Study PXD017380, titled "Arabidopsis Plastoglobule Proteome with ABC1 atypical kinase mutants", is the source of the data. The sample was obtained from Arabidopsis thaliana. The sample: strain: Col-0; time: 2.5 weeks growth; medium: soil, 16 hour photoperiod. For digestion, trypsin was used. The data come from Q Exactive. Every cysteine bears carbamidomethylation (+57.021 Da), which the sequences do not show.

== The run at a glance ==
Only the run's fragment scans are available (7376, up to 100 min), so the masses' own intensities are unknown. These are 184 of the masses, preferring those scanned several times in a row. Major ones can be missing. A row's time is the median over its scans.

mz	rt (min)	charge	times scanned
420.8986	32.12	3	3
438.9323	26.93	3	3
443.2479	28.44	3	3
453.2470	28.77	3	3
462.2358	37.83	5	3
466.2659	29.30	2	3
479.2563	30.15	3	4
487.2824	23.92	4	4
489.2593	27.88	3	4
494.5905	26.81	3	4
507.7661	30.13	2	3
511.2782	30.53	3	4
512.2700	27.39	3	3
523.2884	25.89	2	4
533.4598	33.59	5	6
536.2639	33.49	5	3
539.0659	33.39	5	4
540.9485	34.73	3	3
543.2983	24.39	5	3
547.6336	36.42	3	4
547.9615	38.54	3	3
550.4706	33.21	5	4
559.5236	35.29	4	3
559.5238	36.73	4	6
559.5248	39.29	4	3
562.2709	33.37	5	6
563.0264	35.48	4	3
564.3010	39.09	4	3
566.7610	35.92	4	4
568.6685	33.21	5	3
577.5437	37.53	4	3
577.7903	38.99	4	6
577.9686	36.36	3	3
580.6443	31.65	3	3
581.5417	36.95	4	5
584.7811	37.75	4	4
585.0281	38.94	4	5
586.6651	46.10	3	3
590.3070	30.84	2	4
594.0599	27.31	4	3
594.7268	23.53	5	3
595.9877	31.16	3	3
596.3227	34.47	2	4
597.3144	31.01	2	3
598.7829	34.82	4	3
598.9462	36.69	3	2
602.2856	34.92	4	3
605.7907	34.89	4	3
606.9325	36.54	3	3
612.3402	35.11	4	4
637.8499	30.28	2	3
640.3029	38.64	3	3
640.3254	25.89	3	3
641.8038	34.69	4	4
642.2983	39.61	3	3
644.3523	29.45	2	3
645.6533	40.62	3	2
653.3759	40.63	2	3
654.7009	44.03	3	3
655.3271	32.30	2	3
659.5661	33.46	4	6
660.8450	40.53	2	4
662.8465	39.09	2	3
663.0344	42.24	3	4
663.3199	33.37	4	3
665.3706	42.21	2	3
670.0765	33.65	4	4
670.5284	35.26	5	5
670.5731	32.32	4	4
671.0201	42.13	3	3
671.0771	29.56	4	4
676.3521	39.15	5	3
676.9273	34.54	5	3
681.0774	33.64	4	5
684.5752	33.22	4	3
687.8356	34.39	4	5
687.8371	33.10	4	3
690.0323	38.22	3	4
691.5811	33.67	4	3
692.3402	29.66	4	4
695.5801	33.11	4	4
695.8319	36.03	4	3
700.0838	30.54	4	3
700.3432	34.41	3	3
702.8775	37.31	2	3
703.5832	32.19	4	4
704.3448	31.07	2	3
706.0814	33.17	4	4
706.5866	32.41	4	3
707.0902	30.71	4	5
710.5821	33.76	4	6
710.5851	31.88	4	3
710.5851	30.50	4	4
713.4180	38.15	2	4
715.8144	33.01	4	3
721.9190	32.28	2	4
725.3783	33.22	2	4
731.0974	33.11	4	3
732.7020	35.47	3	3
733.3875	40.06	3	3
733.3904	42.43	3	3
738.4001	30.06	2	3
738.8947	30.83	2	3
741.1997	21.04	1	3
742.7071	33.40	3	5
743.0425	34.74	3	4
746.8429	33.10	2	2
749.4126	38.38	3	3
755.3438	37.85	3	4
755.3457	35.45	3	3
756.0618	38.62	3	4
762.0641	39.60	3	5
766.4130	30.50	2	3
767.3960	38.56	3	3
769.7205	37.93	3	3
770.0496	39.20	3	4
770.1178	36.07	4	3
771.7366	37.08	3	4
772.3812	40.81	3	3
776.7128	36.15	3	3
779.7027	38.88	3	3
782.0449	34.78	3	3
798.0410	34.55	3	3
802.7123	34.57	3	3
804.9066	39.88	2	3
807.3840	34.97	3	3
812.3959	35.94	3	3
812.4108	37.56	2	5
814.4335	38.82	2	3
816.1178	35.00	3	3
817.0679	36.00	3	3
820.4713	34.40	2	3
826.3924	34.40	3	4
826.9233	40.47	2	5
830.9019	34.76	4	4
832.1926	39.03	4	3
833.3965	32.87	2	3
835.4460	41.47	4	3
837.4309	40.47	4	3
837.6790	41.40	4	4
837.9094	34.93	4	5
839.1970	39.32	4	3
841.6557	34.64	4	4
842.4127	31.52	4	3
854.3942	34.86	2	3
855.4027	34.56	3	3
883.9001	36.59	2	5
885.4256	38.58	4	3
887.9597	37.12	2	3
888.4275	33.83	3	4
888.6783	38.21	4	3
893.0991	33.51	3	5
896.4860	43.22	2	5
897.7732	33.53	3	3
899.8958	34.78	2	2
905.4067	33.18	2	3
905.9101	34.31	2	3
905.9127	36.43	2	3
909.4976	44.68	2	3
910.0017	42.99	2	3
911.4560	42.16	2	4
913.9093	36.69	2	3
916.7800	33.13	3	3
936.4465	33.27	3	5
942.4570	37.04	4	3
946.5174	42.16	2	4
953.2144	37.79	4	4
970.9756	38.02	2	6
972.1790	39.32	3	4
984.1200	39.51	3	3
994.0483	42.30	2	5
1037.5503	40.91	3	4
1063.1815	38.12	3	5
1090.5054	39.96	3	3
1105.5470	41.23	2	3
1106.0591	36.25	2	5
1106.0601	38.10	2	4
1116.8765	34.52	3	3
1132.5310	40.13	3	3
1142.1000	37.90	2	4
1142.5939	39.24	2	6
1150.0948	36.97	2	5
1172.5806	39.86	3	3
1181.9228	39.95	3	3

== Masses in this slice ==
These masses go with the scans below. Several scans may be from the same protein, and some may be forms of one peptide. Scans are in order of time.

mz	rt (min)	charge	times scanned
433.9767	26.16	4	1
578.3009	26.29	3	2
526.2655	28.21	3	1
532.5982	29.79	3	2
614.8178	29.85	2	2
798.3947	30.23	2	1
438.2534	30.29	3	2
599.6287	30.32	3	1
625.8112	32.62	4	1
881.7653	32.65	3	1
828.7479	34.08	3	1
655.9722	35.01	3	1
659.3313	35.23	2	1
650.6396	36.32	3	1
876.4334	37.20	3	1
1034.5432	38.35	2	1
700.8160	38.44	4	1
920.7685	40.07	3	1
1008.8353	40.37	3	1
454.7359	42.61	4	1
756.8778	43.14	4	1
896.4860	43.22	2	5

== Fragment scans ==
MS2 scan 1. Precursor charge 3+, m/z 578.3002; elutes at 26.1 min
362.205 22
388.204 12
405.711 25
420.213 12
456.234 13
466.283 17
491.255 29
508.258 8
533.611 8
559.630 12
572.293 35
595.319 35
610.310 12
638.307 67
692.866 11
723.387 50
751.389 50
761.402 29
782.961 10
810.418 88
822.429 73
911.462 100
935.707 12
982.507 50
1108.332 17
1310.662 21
Proposed peptide: GGPHAAFLATSQEYKR [confident]
From: Glycine dehydrogenase (decarboxylating) 1, mitochondrial (GLDP1, Q94B78) (or a close relative)
Marked peaks: y6²⁺ at 405.71, y7²⁺ at 456.23, y3 at 466.28, prec-H2O³⁺ at 572.29, y4 at 595.32, a7 at 610.31, b7 at 638.31, y12²⁺ at 692.87, y5 at 723.39, b8 at 751.39, y13²⁺ at 761.40, y6 at 810.42, b9 at 822.43, y7 at 911.46, y8 at 982.51

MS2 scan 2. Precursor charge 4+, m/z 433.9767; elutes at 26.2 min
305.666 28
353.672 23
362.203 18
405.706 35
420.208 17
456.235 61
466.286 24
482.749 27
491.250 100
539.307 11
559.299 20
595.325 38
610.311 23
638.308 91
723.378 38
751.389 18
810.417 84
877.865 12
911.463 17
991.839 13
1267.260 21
Same neutral mass as scan 1, in a different charge state and at about the same time. Shared peaks include scan 1's b8, y3, y4, y5, y6, y6²⁺, y7 and y7²⁺.
Proposed peptide: GGPHAAFLATSQEYKR [confident]
From: Glycine dehydrogenase (decarboxylating) 1, mitochondrial (GLDP1, Q94B78) (or a close relative)
Marked peaks: y6²⁺ at 405.71, b5 at 420.21, y7²⁺ at 456.24, y3 at 466.29, y8-H2O²⁺ at 482.75, y15³⁺ at 559.30, y4 at 595.33, a7 at 610.31, b7 at 638.31, y5 at 723.38, b8 at 751.39, y6 at 810.42, y7 at 911.46

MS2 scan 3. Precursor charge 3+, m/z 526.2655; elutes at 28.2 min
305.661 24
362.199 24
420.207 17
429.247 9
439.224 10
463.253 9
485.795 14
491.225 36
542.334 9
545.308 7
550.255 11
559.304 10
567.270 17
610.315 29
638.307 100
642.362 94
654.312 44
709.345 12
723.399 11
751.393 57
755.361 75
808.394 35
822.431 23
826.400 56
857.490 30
Relative to scan 2, the neutral mass is about 156.10 Da lighter. The peaks in common include scan 2's b5, b7 and b8. Moved by the same mass: that scan's y4 to 439.22 (y3 here), y6 to 654.31 (y5 here), y7 to 755.36 (y6 here).
Proposed peptide: GGPHAAFLATSQEYK [confident]
From: Glycine dehydrogenase (decarboxylating) 1, mitochondrial (GLDP1, Q94B78) (or a close relative)
Marked peaks: b5 at 420.21, y3 at 439.22, y4-NH3 at 550.26, a7 at 610.32, b7 at 638.31, y5 at 654.31, a8 at 723.40, b8 at 751.39, y6 at 755.36, y7-H2O at 808.39, b9 at 822.43, y7 at 826.40

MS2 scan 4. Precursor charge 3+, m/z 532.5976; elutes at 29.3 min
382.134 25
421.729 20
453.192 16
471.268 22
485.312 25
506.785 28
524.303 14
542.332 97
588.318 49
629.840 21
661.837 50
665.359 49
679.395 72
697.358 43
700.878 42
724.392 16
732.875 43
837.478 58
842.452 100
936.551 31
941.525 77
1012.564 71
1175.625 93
Proposed peptide: MAAM(+15.99)YAVYHGPAGLK [confident]
From: Glycine dehydrogenase (decarboxylating) 1, mitochondrial (GLDP1, Q94B78)
Marked peaks: y8²⁺ at 421.73, y9²⁺ at 471.27, y5 at 485.31, y10²⁺ at 506.79, y6 at 542.33, y11²⁺ at 588.32, y12-CH4SO²⁺ at 629.84, y12²⁺ at 661.84, y13-CH4SO²⁺ at 665.36, y7 at 679.40, y13²⁺ at 697.36, y14-CH4SO²⁺ at 700.88, y14²⁺ at 732.88, y8 at 842.45, y9 at 941.53, y10 at 1012.56, y11 at 1175.63

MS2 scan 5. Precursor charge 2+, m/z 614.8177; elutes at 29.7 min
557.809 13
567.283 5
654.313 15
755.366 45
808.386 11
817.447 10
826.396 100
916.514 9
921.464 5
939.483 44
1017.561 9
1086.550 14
Compared with scan 3, this peptide measures about 348.15 Da lighter. The peaks in common include that scan's y5, y6 and y7.
Proposed peptide: AAFLATSQEYK [confident]
From: Glycine dehydrogenase (decarboxylating) 1, mitochondrial (GLDP1, Q94B78) (or a close relative)
Marked peaks: y4 at 567.28, y5 at 654.31, y6 at 755.37, y7-H2O at 808.39, y7 at 826.40, y8-H2O at 921.46, y8 at 939.48, y9 at 1086.55

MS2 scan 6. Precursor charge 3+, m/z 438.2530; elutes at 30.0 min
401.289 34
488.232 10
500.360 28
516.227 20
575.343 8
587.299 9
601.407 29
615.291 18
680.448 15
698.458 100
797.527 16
Proposed peptide: YNTHVPTVILR [confident]
From: Glycine dehydrogenase (decarboxylating) 1, mitochondrial (GLDP1, Q94B78)
Marked peaks: y3 at 401.29, y4 at 500.36, b4 at 516.23, y10²⁺ at 575.34, a5 at 587.30, y5 at 601.41, b5 at 615.29, y6-H2O at 680.45, y6 at 698.46, y7 at 797.53

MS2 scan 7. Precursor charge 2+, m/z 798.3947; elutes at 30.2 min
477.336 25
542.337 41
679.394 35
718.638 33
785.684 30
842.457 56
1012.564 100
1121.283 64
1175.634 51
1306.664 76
The same neutral mass as scan 4, at another charge. A modification may sit on another residue here, which would move the fragments between the two sites. Recurring here: scan 4's y6, y7, y8, y10 and y11.
Proposed peptide: M(+15.99)AAMYAVYHGPAGLK [likely] or MAAM(+15.99)YAVYHGPAGLK [unlikely]
From: Glycine dehydrogenase (decarboxylating) 1, mitochondrial (GLDP1, Q94B78)
Marked peaks for the leading candidate: y6 at 542.34, y7 at 679.39, y8 at 842.46, y10 at 1012.56, y11 at 1175.63, y12 at 1306.66

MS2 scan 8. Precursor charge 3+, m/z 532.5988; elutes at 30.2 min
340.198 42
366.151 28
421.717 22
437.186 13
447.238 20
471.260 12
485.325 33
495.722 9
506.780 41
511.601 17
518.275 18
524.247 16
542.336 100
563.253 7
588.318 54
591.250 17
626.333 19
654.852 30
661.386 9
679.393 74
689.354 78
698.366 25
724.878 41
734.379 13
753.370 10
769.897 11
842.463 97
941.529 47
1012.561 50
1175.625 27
The same precursor as scan 4. A modification may sit on another residue here, which would move the fragments between the two sites. The peaks in common include that scan's y7, y8, y9, y9²⁺, y10, y10²⁺, y11 and y11²⁺.
Proposed peptide: M(+15.99)AAMYAVYHGPAGLK [confident]
From: Glycine dehydrogenase (decarboxylating) 1, mitochondrial (GLDP1, Q94B78)
Marked peaks: y7²⁺ at 340.20, int. AMY at 366.15, int. AAMY at 437.19, y9²⁺ at 471.26, y10²⁺ at 506.78, y6 at 542.34, y11²⁺ at 588.32, y7 at 679.39, y13²⁺ at 689.35, y14²⁺ at 724.88, y8 at 842.46, y9 at 941.53, y10 at 1012.56, y11 at 1175.63

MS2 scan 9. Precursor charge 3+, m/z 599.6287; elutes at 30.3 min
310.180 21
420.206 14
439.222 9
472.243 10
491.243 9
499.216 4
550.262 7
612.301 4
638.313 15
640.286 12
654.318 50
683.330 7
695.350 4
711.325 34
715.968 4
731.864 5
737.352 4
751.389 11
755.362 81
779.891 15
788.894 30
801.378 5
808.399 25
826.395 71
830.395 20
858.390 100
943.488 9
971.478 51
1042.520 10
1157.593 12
Relative to scan 3, this peptide measures about 220.09 Da heavier. Shared peaks include scan 3's y3, y5, y6 and y7. Moved by the same mass: scan 3's b5 to 640.29 (b7 here), b7 to 858.39 (b9 here), b8 to 971.48 (b10 here), b9 to 1042.52 (b11 here).
Proposed peptide: GYGGPHAAFLATSQEYK [confident]
From: Glycine dehydrogenase (decarboxylating) 1, mitochondrial (GLDP1, Q94B78) (or a close relative)
Marked peaks: y2 at 310.18, y3 at 439.22, y4-NH3 at 550.26, b7 at 640.29, y5 at 654.32, a8 at 683.33, b8 at 711.33, y13²⁺ at 731.86, y6-H2O at 737.35, y14-H2O²⁺ at 751.39, y6 at 755.36, y15-H2O²⁺ at 779.89, y15²⁺ at 788.89, y7-H2O at 808.40, y7 at 826.40, a9 at 830.40, b9 at 858.39, a10 at 943.49, b10 at 971.48, b11 at 1042.52, y10 at 1157.59

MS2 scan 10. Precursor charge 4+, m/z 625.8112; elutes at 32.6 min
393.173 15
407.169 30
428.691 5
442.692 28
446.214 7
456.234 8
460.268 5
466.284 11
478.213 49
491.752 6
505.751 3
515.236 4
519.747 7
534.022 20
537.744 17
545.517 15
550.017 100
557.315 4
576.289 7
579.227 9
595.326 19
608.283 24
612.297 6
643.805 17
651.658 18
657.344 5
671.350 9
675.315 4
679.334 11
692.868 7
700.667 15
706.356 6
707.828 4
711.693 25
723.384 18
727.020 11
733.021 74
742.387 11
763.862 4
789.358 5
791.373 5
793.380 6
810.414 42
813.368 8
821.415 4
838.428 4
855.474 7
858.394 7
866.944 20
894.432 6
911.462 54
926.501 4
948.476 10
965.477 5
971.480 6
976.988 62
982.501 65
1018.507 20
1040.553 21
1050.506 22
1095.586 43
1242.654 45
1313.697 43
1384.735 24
Against scan 1, the neutral mass is about 767.34 Da heavier. Recurring here: scan 1's y3, y4, y5, y6, y7, y7²⁺, y8 and y12²⁺.
Proposed peptide: FGVPM(+15.99)GYGGPHAAFLATSQEYKR [confident]
From: Glycine dehydrogenase (decarboxylating) 1, mitochondrial (GLDP1, Q94B78) (or a close relative)
Marked peaks: y7²⁺ at 456.23, y3 at 466.28, y8²⁺ at 491.75, y20⁴⁺ at 550.02, int. PM(+15.99)GYGG at 579.23, y4 at 595.33, y18³⁺ at 651.66, y11²⁺ at 657.34, y12²⁺ at 692.87, y19³⁺ at 700.67, y5-NH3 at 706.36, y5 at 723.38, y20³⁺ at 733.02, y6-NH3 at 793.38, y6 at 810.41, y15²⁺ at 838.43, y16²⁺ at 866.94, y7-NH3 at 894.43, y7 at 911.46, y17²⁺ at 948.48, y8-NH3 at 965.48, y18²⁺ at 976.99, y8 at 982.50, y19-CH4SO²⁺ at 1018.51, y19²⁺ at 1050.51, y9 at 1095.59, y10 at 1242.65, y11 at 1313.70, y12 at 1384.74

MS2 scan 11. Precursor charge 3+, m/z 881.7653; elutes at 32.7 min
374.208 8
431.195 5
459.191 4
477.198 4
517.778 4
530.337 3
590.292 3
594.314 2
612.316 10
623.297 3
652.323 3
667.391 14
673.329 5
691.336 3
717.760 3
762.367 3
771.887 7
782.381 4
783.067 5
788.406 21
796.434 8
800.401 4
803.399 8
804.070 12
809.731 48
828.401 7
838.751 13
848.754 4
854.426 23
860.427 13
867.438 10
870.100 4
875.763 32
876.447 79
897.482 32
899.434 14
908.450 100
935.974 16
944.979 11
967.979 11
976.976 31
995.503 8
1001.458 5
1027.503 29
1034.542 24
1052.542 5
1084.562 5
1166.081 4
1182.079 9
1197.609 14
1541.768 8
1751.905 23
Proposed peptide: ESPYLTHPIFNM(+15.99)YHTEHELLR [confident]
From: Glycine dehydrogenase (decarboxylating) 1, mitochondrial (GLDP1, Q94B78) (or a close relative)
Marked peaks: int. PYL at 374.21, b4-H2O at 459.19, b4 at 477.20, y8²⁺ at 517.78, y4 at 530.34, b5 at 590.29, int. PYLTH at 612.32, y5 at 667.39, b6-H2O at 673.33, b6 at 691.34, y6 at 796.43, a7 at 800.40, b7 at 828.40, y20³⁺ at 838.75, prec-CH4SO³⁺ at 860.43, prec-H2O³⁺ at 875.76, y14-CH4SO²⁺ at 876.45, y7 at 897.48, y14-H2O²⁺ at 899.43, y14²⁺ at 908.45, y15-CH4SO²⁺ at 944.98, y15-H2O²⁺ at 967.98, y15²⁺ at 976.98, y16-CH4SO²⁺ at 995.50, y16²⁺ at 1027.50, y8 at 1034.54, y9 at 1197.61, y14-CH4SO at 1751.91

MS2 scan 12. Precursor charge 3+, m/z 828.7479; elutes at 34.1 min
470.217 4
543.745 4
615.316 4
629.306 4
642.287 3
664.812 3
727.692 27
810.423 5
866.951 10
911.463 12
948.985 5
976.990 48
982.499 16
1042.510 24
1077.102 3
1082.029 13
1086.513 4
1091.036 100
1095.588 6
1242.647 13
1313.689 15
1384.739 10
Compared with scan 10, this peptide measures about 15.99 Da lighter. Shared peaks include that scan's y7, y8, y9, y10, y11, y12, y16²⁺ and y18²⁺. Moved by the same mass, divided by the ion's charge: scan 10's y19²⁺ to 1042.51, y20³⁺ to 727.69.
Proposed peptide: FGVPMGYGGPHAAFLATSQEYKR [confident]
From: Glycine dehydrogenase (decarboxylating) 1, mitochondrial (GLDP1, Q94B78) (or a close relative)
Marked peaks: y20³⁺ at 727.69, y6 at 810.42, y16²⁺ at 866.95, y7 at 911.46, y18²⁺ at 976.99, y8 at 982.50, y19²⁺ at 1042.51, y20-H2O²⁺ at 1082.03, y20²⁺ at 1091.04, y9 at 1095.59, y10 at 1242.65, y11 at 1313.69, y12 at 1384.74

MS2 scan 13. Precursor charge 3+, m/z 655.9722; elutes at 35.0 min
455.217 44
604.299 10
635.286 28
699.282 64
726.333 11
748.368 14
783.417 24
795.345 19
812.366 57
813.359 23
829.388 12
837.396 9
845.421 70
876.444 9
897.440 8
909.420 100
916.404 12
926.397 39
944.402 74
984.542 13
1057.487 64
Proposed peptide: DLSLCHSMIPLGSCTM(+15.99)K [probable]
From: Glycine dehydrogenase (decarboxylating) 1, mitochondrial (GLDP1, Q94B78) (or a close relative)
Marked peaks: y8²⁺ at 455.22, y6-CH4SO at 635.29, y6 at 699.28, b6 at 726.33, y7-CH4SO at 748.37, b7-H2O at 795.35, y7 at 812.37, b7 at 813.36, y8-CH4SO at 845.42, y8 at 909.42, a8 at 916.40, b8-H2O at 926.40, b8 at 944.40, b9 at 1057.49

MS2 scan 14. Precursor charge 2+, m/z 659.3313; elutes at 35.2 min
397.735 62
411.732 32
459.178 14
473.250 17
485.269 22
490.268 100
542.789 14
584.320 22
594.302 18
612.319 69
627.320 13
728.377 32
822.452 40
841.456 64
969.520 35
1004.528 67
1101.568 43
Proposed peptide: ESPYLTHPIFN [confident]
From: Glycine dehydrogenase (decarboxylating) 1, mitochondrial (GLDP1, Q94B78) (or a close relative)
Marked peaks: y4 at 490.27, int. PYLTH at 612.32, y5 at 627.32, y6 at 728.38, y7 at 841.46, y8 at 1004.53, y9 at 1101.57

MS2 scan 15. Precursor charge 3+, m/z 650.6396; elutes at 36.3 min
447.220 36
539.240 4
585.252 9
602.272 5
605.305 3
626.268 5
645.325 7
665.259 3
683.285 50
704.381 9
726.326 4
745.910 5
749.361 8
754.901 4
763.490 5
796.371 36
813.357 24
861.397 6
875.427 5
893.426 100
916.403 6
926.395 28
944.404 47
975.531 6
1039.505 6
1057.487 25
Relative to scan 13, this peptide measures about 16.00 Da lighter. Shared peaks include that scan's b6, b7, b8 and b9. Moved by the same mass, divided by the ion's charge: that scan's y6 to 683.29, y7 to 796.37, y8 to 893.43, y8²⁺ to 447.22.
Proposed peptide: DLSLCHSMIPLGSCTMK [confident]
From: Glycine dehydrogenase (decarboxylating) 1, mitochondrial (GLDP1, Q94B78) (or a close relative)
Marked peaks: y8²⁺ at 447.22, y4 at 539.24, y5 at 626.27, y6 at 683.29, b6 at 726.33, y7 at 796.37, b7 at 813.36, y15²⁺ at 861.40, y8-H2O at 875.43, y8 at 893.43, a8 at 916.40, b8-H2O at 926.40, b8 at 944.40, b9 at 1057.49

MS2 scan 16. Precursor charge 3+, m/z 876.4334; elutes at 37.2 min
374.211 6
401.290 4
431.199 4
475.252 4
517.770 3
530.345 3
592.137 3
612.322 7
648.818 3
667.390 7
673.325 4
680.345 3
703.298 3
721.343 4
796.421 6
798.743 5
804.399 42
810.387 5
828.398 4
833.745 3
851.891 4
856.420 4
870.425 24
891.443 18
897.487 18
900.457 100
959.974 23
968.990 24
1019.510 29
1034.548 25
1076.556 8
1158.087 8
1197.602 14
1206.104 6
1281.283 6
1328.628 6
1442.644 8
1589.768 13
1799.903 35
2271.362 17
Relative to scan 11, this peptide measures about 16.00 Da lighter. Shared peaks include scan 11's b7, y5, y6, y7, y8, y8²⁺ and y9. Shifted by that mass, divided by the ion's charge: that scan's y14²⁺ to 900.46, y15²⁺ to 968.99, y16²⁺ to 1019.51.
Proposed peptide: ESPYLTHPIFNMYHTEHELLR [confident]
From: Glycine dehydrogenase (decarboxylating) 1, mitochondrial (GLDP1, Q94B78) (or a close relative)
Marked peaks: int. PYL at 374.21, y3 at 401.29, y8²⁺ at 517.77, int. PYLTH at 612.32, y5 at 667.39, b6-H2O at 673.33, y6 at 796.42, b7-H2O at 810.39, b7 at 828.40, prec-H2O³⁺ at 870.43, y14-H2O²⁺ at 891.44, y7 at 897.49, y14²⁺ at 900.46, y15-H2O²⁺ at 959.97, y15²⁺ at 968.99, y16²⁺ at 1019.51, y8 at 1034.55, y9 at 1197.60, y19²⁺ at 1206.10, y10 at 1328.63, y12 at 1589.77, y14 at 1799.90

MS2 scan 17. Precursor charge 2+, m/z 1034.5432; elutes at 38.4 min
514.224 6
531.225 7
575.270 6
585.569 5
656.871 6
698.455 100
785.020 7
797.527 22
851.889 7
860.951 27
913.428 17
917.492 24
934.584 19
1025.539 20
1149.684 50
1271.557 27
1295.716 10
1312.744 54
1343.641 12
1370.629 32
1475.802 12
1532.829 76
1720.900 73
Compared with scan 6, the neutral mass is about 755.33 Da heavier. Shared peaks include scan 6's y6 and y7. Shifted by that mass: that scan's b4 to 1271.56 (b11 here), b5 to 1370.63 (b12 here).
Proposed peptide: SFIGMGYYNTHVPTVILR [confident]
From: Glycine dehydrogenase (decarboxylating) 1, mitochondrial (GLDP1, Q94B78)
Marked peaks: b6-H2O at 575.27, y11²⁺ at 656.87, y6 at 698.46, y7 at 797.53, y15²⁺ at 860.95, y16²⁺ at 917.49, y8 at 934.58, prec-H2O²⁺ at 1025.54, y10 at 1149.68, b11 at 1271.56, y11-NH3 at 1295.72, y11 at 1312.74, b12 at 1370.63, y12 at 1475.80, y13 at 1532.83, y15 at 1720.90

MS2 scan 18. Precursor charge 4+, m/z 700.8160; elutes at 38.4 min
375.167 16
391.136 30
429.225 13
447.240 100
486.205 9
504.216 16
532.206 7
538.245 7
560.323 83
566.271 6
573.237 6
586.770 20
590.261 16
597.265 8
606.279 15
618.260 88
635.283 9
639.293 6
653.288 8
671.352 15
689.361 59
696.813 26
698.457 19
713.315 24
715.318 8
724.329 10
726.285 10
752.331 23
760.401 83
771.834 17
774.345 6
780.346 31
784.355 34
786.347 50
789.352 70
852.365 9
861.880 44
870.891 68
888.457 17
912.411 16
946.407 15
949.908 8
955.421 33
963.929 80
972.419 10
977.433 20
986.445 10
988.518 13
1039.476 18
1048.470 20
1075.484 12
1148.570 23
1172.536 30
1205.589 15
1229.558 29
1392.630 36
Proposed peptide: NIM(+15.99)ENPAWYTQYTPYQAEISQGR plus an aluminium ion in place of three protons (+23.958 Da), site not determined [probable]
From: Glycine dehydrogenase (decarboxylating) 1, mitochondrial (GLDP1, Q94B78) (or a close relative)
Marked peaks: b3 at 375.17, y4-H2O at 429.23, y4 at 447.24, b4-H2O at 486.21, b4 at 504.22, y9²⁺ at 538.25, y5 at 560.32, y10²⁺ at 586.77, a5 at 590.26, b5 at 618.26, y6 at 713.32, b6 at 715.32, y13-NH3²⁺ at 774.35, y7 at 784.36, b7 at 786.35, y8 at 912.41, b8-NH3 at 955.42, b8 at 972.42, y9 at 1075.48, y10 at 1172.54

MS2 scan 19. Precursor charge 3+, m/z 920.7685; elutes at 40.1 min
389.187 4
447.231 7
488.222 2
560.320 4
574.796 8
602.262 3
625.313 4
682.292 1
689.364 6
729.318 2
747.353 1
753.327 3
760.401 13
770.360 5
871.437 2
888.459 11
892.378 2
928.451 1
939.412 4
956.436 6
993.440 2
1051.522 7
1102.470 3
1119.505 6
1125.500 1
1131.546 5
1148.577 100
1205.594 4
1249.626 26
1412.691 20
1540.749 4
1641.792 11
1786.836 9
Proposed peptide: NIMENPAWYTQYTPYQAEISQGR [confident]
From: Glycine dehydrogenase (decarboxylating) 1, mitochondrial (GLDP1, Q94B78) (or a close relative)
Marked peaks: int. PYQ at 389.19, y4 at 447.23, b4 at 488.22, y5 at 560.32, y10²⁺ at 574.80, b5 at 602.26, y11²⁺ at 625.31, b6-NH3 at 682.29, y6 at 689.36, int. PAWYTQ at 747.35, b7-NH3 at 753.33, y7 at 760.40, b7 at 770.36, y8-NH3 at 871.44, y8 at 888.46, b8-NH3 at 939.41, b8 at 956.44, y9 at 1051.52, b9-NH3 at 1102.47, b9 at 1119.51, y10-NH3 at 1131.55, y10 at 1148.58, y11 at 1249.63, y12 at 1412.69, y13 at 1540.75, y14 at 1641.79, y15-H2O at 1786.84

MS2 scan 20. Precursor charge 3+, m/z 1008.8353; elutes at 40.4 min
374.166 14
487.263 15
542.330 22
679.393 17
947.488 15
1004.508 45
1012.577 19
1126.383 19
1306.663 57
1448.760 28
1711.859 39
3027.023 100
Against scan 8, the neutral mass is about 1428.71 Da heavier. Recurring here: scan 8's y6, y7 and y10.
Proposed peptide: ATSNICTAQALLANM(+15.99)AAMYAVYHGPAGLK [probable]
From: Glycine dehydrogenase (decarboxylating) 1, mitochondrial (GLDP1, Q94B78)
Marked peaks: b4 at 374.17, b5 at 487.26, y6 at 542.33, y7 at 679.39, y18²⁺ at 947.49, y10 at 1012.58, y12 at 1306.66, y14 at 1448.76

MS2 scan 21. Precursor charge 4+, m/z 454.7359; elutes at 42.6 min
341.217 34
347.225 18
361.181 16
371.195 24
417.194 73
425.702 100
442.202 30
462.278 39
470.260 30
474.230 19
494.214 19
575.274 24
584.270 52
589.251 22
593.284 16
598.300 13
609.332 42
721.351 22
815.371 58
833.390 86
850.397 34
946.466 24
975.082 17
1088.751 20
Proposed peptide: LGVAEVQELPFFDTVK with an aluminium ion in place of three protons (+23.958 Da) (unlocalised) [possible]
From: Glycine dehydrogenase (decarboxylating) 1, mitochondrial (GLDP1, Q94B78), if the peptide is right
Marked peaks: b4 at 341.22, y3 at 347.23, int. VQEL at 470.26, b5 at 494.21, b6-H2O at 575.27, b6 at 593.28, y5 at 609.33, b7 at 721.35, b8 at 850.40

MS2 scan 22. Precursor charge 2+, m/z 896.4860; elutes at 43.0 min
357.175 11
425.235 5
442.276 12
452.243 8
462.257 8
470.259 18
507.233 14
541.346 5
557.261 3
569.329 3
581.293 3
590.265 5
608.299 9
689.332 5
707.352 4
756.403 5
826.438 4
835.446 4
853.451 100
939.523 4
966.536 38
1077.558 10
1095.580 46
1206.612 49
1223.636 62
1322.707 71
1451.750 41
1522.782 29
Proposed peptide: LGVAEVQELPFFDTVK [confident]
From: Glycine dehydrogenase (decarboxylating) 1, mitochondrial (GLDP1, Q94B78)
Marked peaks: b5-H2O at 452.24, y4 at 462.26, b5 at 470.26, b6 at 569.33, y6 at 756.40, b8 at 826.44, y7-H2O at 835.45, y7 at 853.45, b9 at 939.52, y8 at 966.54, y9-H2O at 1077.56, y9 at 1095.58, y10-NH3 at 1206.61, y10 at 1223.64, y11 at 1322.71, y12 at 1451.75, y13 at 1522.78

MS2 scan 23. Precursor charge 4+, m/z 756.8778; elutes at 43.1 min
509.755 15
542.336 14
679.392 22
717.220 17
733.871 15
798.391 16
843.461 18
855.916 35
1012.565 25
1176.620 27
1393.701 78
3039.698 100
Proposed peptide: ATSNICTAQALLANMAAM(+15.99)YAVYHGPAGLK [possible] or ATSNICTAQALLANM(+15.99)AAMYAVYHGPAGLK [unlikely]
From: Glycine dehydrogenase (decarboxylating) 1, mitochondrial (GLDP1, Q94B78), if the peptide is right
Marked peaks for the leading candidate: y6 at 542.34, y7 at 679.39, y15²⁺ at 798.39, y10 at 1012.57, y13 at 1393.70

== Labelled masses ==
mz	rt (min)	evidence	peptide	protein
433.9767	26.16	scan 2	GGPHAAFLATSQEYKR	GLDP1 (or a close relative)
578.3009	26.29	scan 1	GGPHAAFLATSQEYKR	GLDP1 (or a close relative)
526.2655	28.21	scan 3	GGPHAAFLATSQEYK	GLDP1 (or a close relative)
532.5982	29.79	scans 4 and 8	MAAM(+15.99)YAVYHGPAGLK	GLDP1
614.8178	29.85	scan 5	AAFLATSQEYK	GLDP1 (or a close relative)
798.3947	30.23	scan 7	M(+15.99)AAMYAVYHGPAGLK (site uncertain)	GLDP1
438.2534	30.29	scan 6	YNTHVPTVILR	GLDP1
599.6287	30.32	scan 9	GYGGPHAAFLATSQEYK	GLDP1 (or a close relative)
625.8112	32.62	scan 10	FGVPM(+15.99)GYGGPHAAFLATSQEYKR	GLDP1 (or a close relative)
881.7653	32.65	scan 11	ESPYLTHPIFNM(+15.99)YHTEHELLR	GLDP1 (or a close relative)
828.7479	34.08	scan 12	FGVPMGYGGPHAAFLATSQEYKR	GLDP1 (or a close relative)
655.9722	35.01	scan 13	DLSLCHSMIPLGSCTM(+15.99)K	GLDP1 (or a close relative)
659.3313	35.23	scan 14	ESPYLTHPIFN	GLDP1 (or a close relative)
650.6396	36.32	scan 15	DLSLCHSMIPLGSCTMK	GLDP1 (or a close relative)
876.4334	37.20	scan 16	ESPYLTHPIFNMYHTEHELLR	GLDP1 (or a close relative)
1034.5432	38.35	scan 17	SFIGMGYYNTHVPTVILR	GLDP1
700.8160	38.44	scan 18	NIM(+15.99)ENPAWYTQYTPYQAEISQGR and an aluminium ion in place of three protons (+23.958 Da), position not fixed by the fragments	GLDP1 (or a close relative)
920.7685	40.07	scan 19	NIMENPAWYTQYTPYQAEISQGR	GLDP1 (or a close relative)
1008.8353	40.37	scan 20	ATSNICTAQALLANM(+15.99)AAMYAVYHGPAGLK	GLDP1
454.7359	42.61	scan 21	LGVAEVQELPFFDTVK + an aluminium ion in place of three protons (+23.958 Da) (site open) (only a guess)	GLDP1, if the peptide is right
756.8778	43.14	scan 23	ATSNICTAQALLANMAAM(+15.99)YAVYHGPAGLK (only a guess)	GLDP1, if the peptide is right
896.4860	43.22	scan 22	LGVAEVQELPFFDTVK	GLDP1

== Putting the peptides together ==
- Scans 1, 2, 3, 4, 5, 6, 7, 8, 9, 10, 11, 12, 13, 14, 15, 16, 17, 18, 19, 20 and 22: 14 peptides of Glycine dehydrogenase (decarboxylating) 1, mitochondrial (GLDP1, Q94B78). These scans cover residues 150-190, 340-362, 397-425, 445-460, 536-556 and 565-581 of its 1037 residues. 9 of the peptides could also come from a close relative. Scans 21 and 23 may belong here too.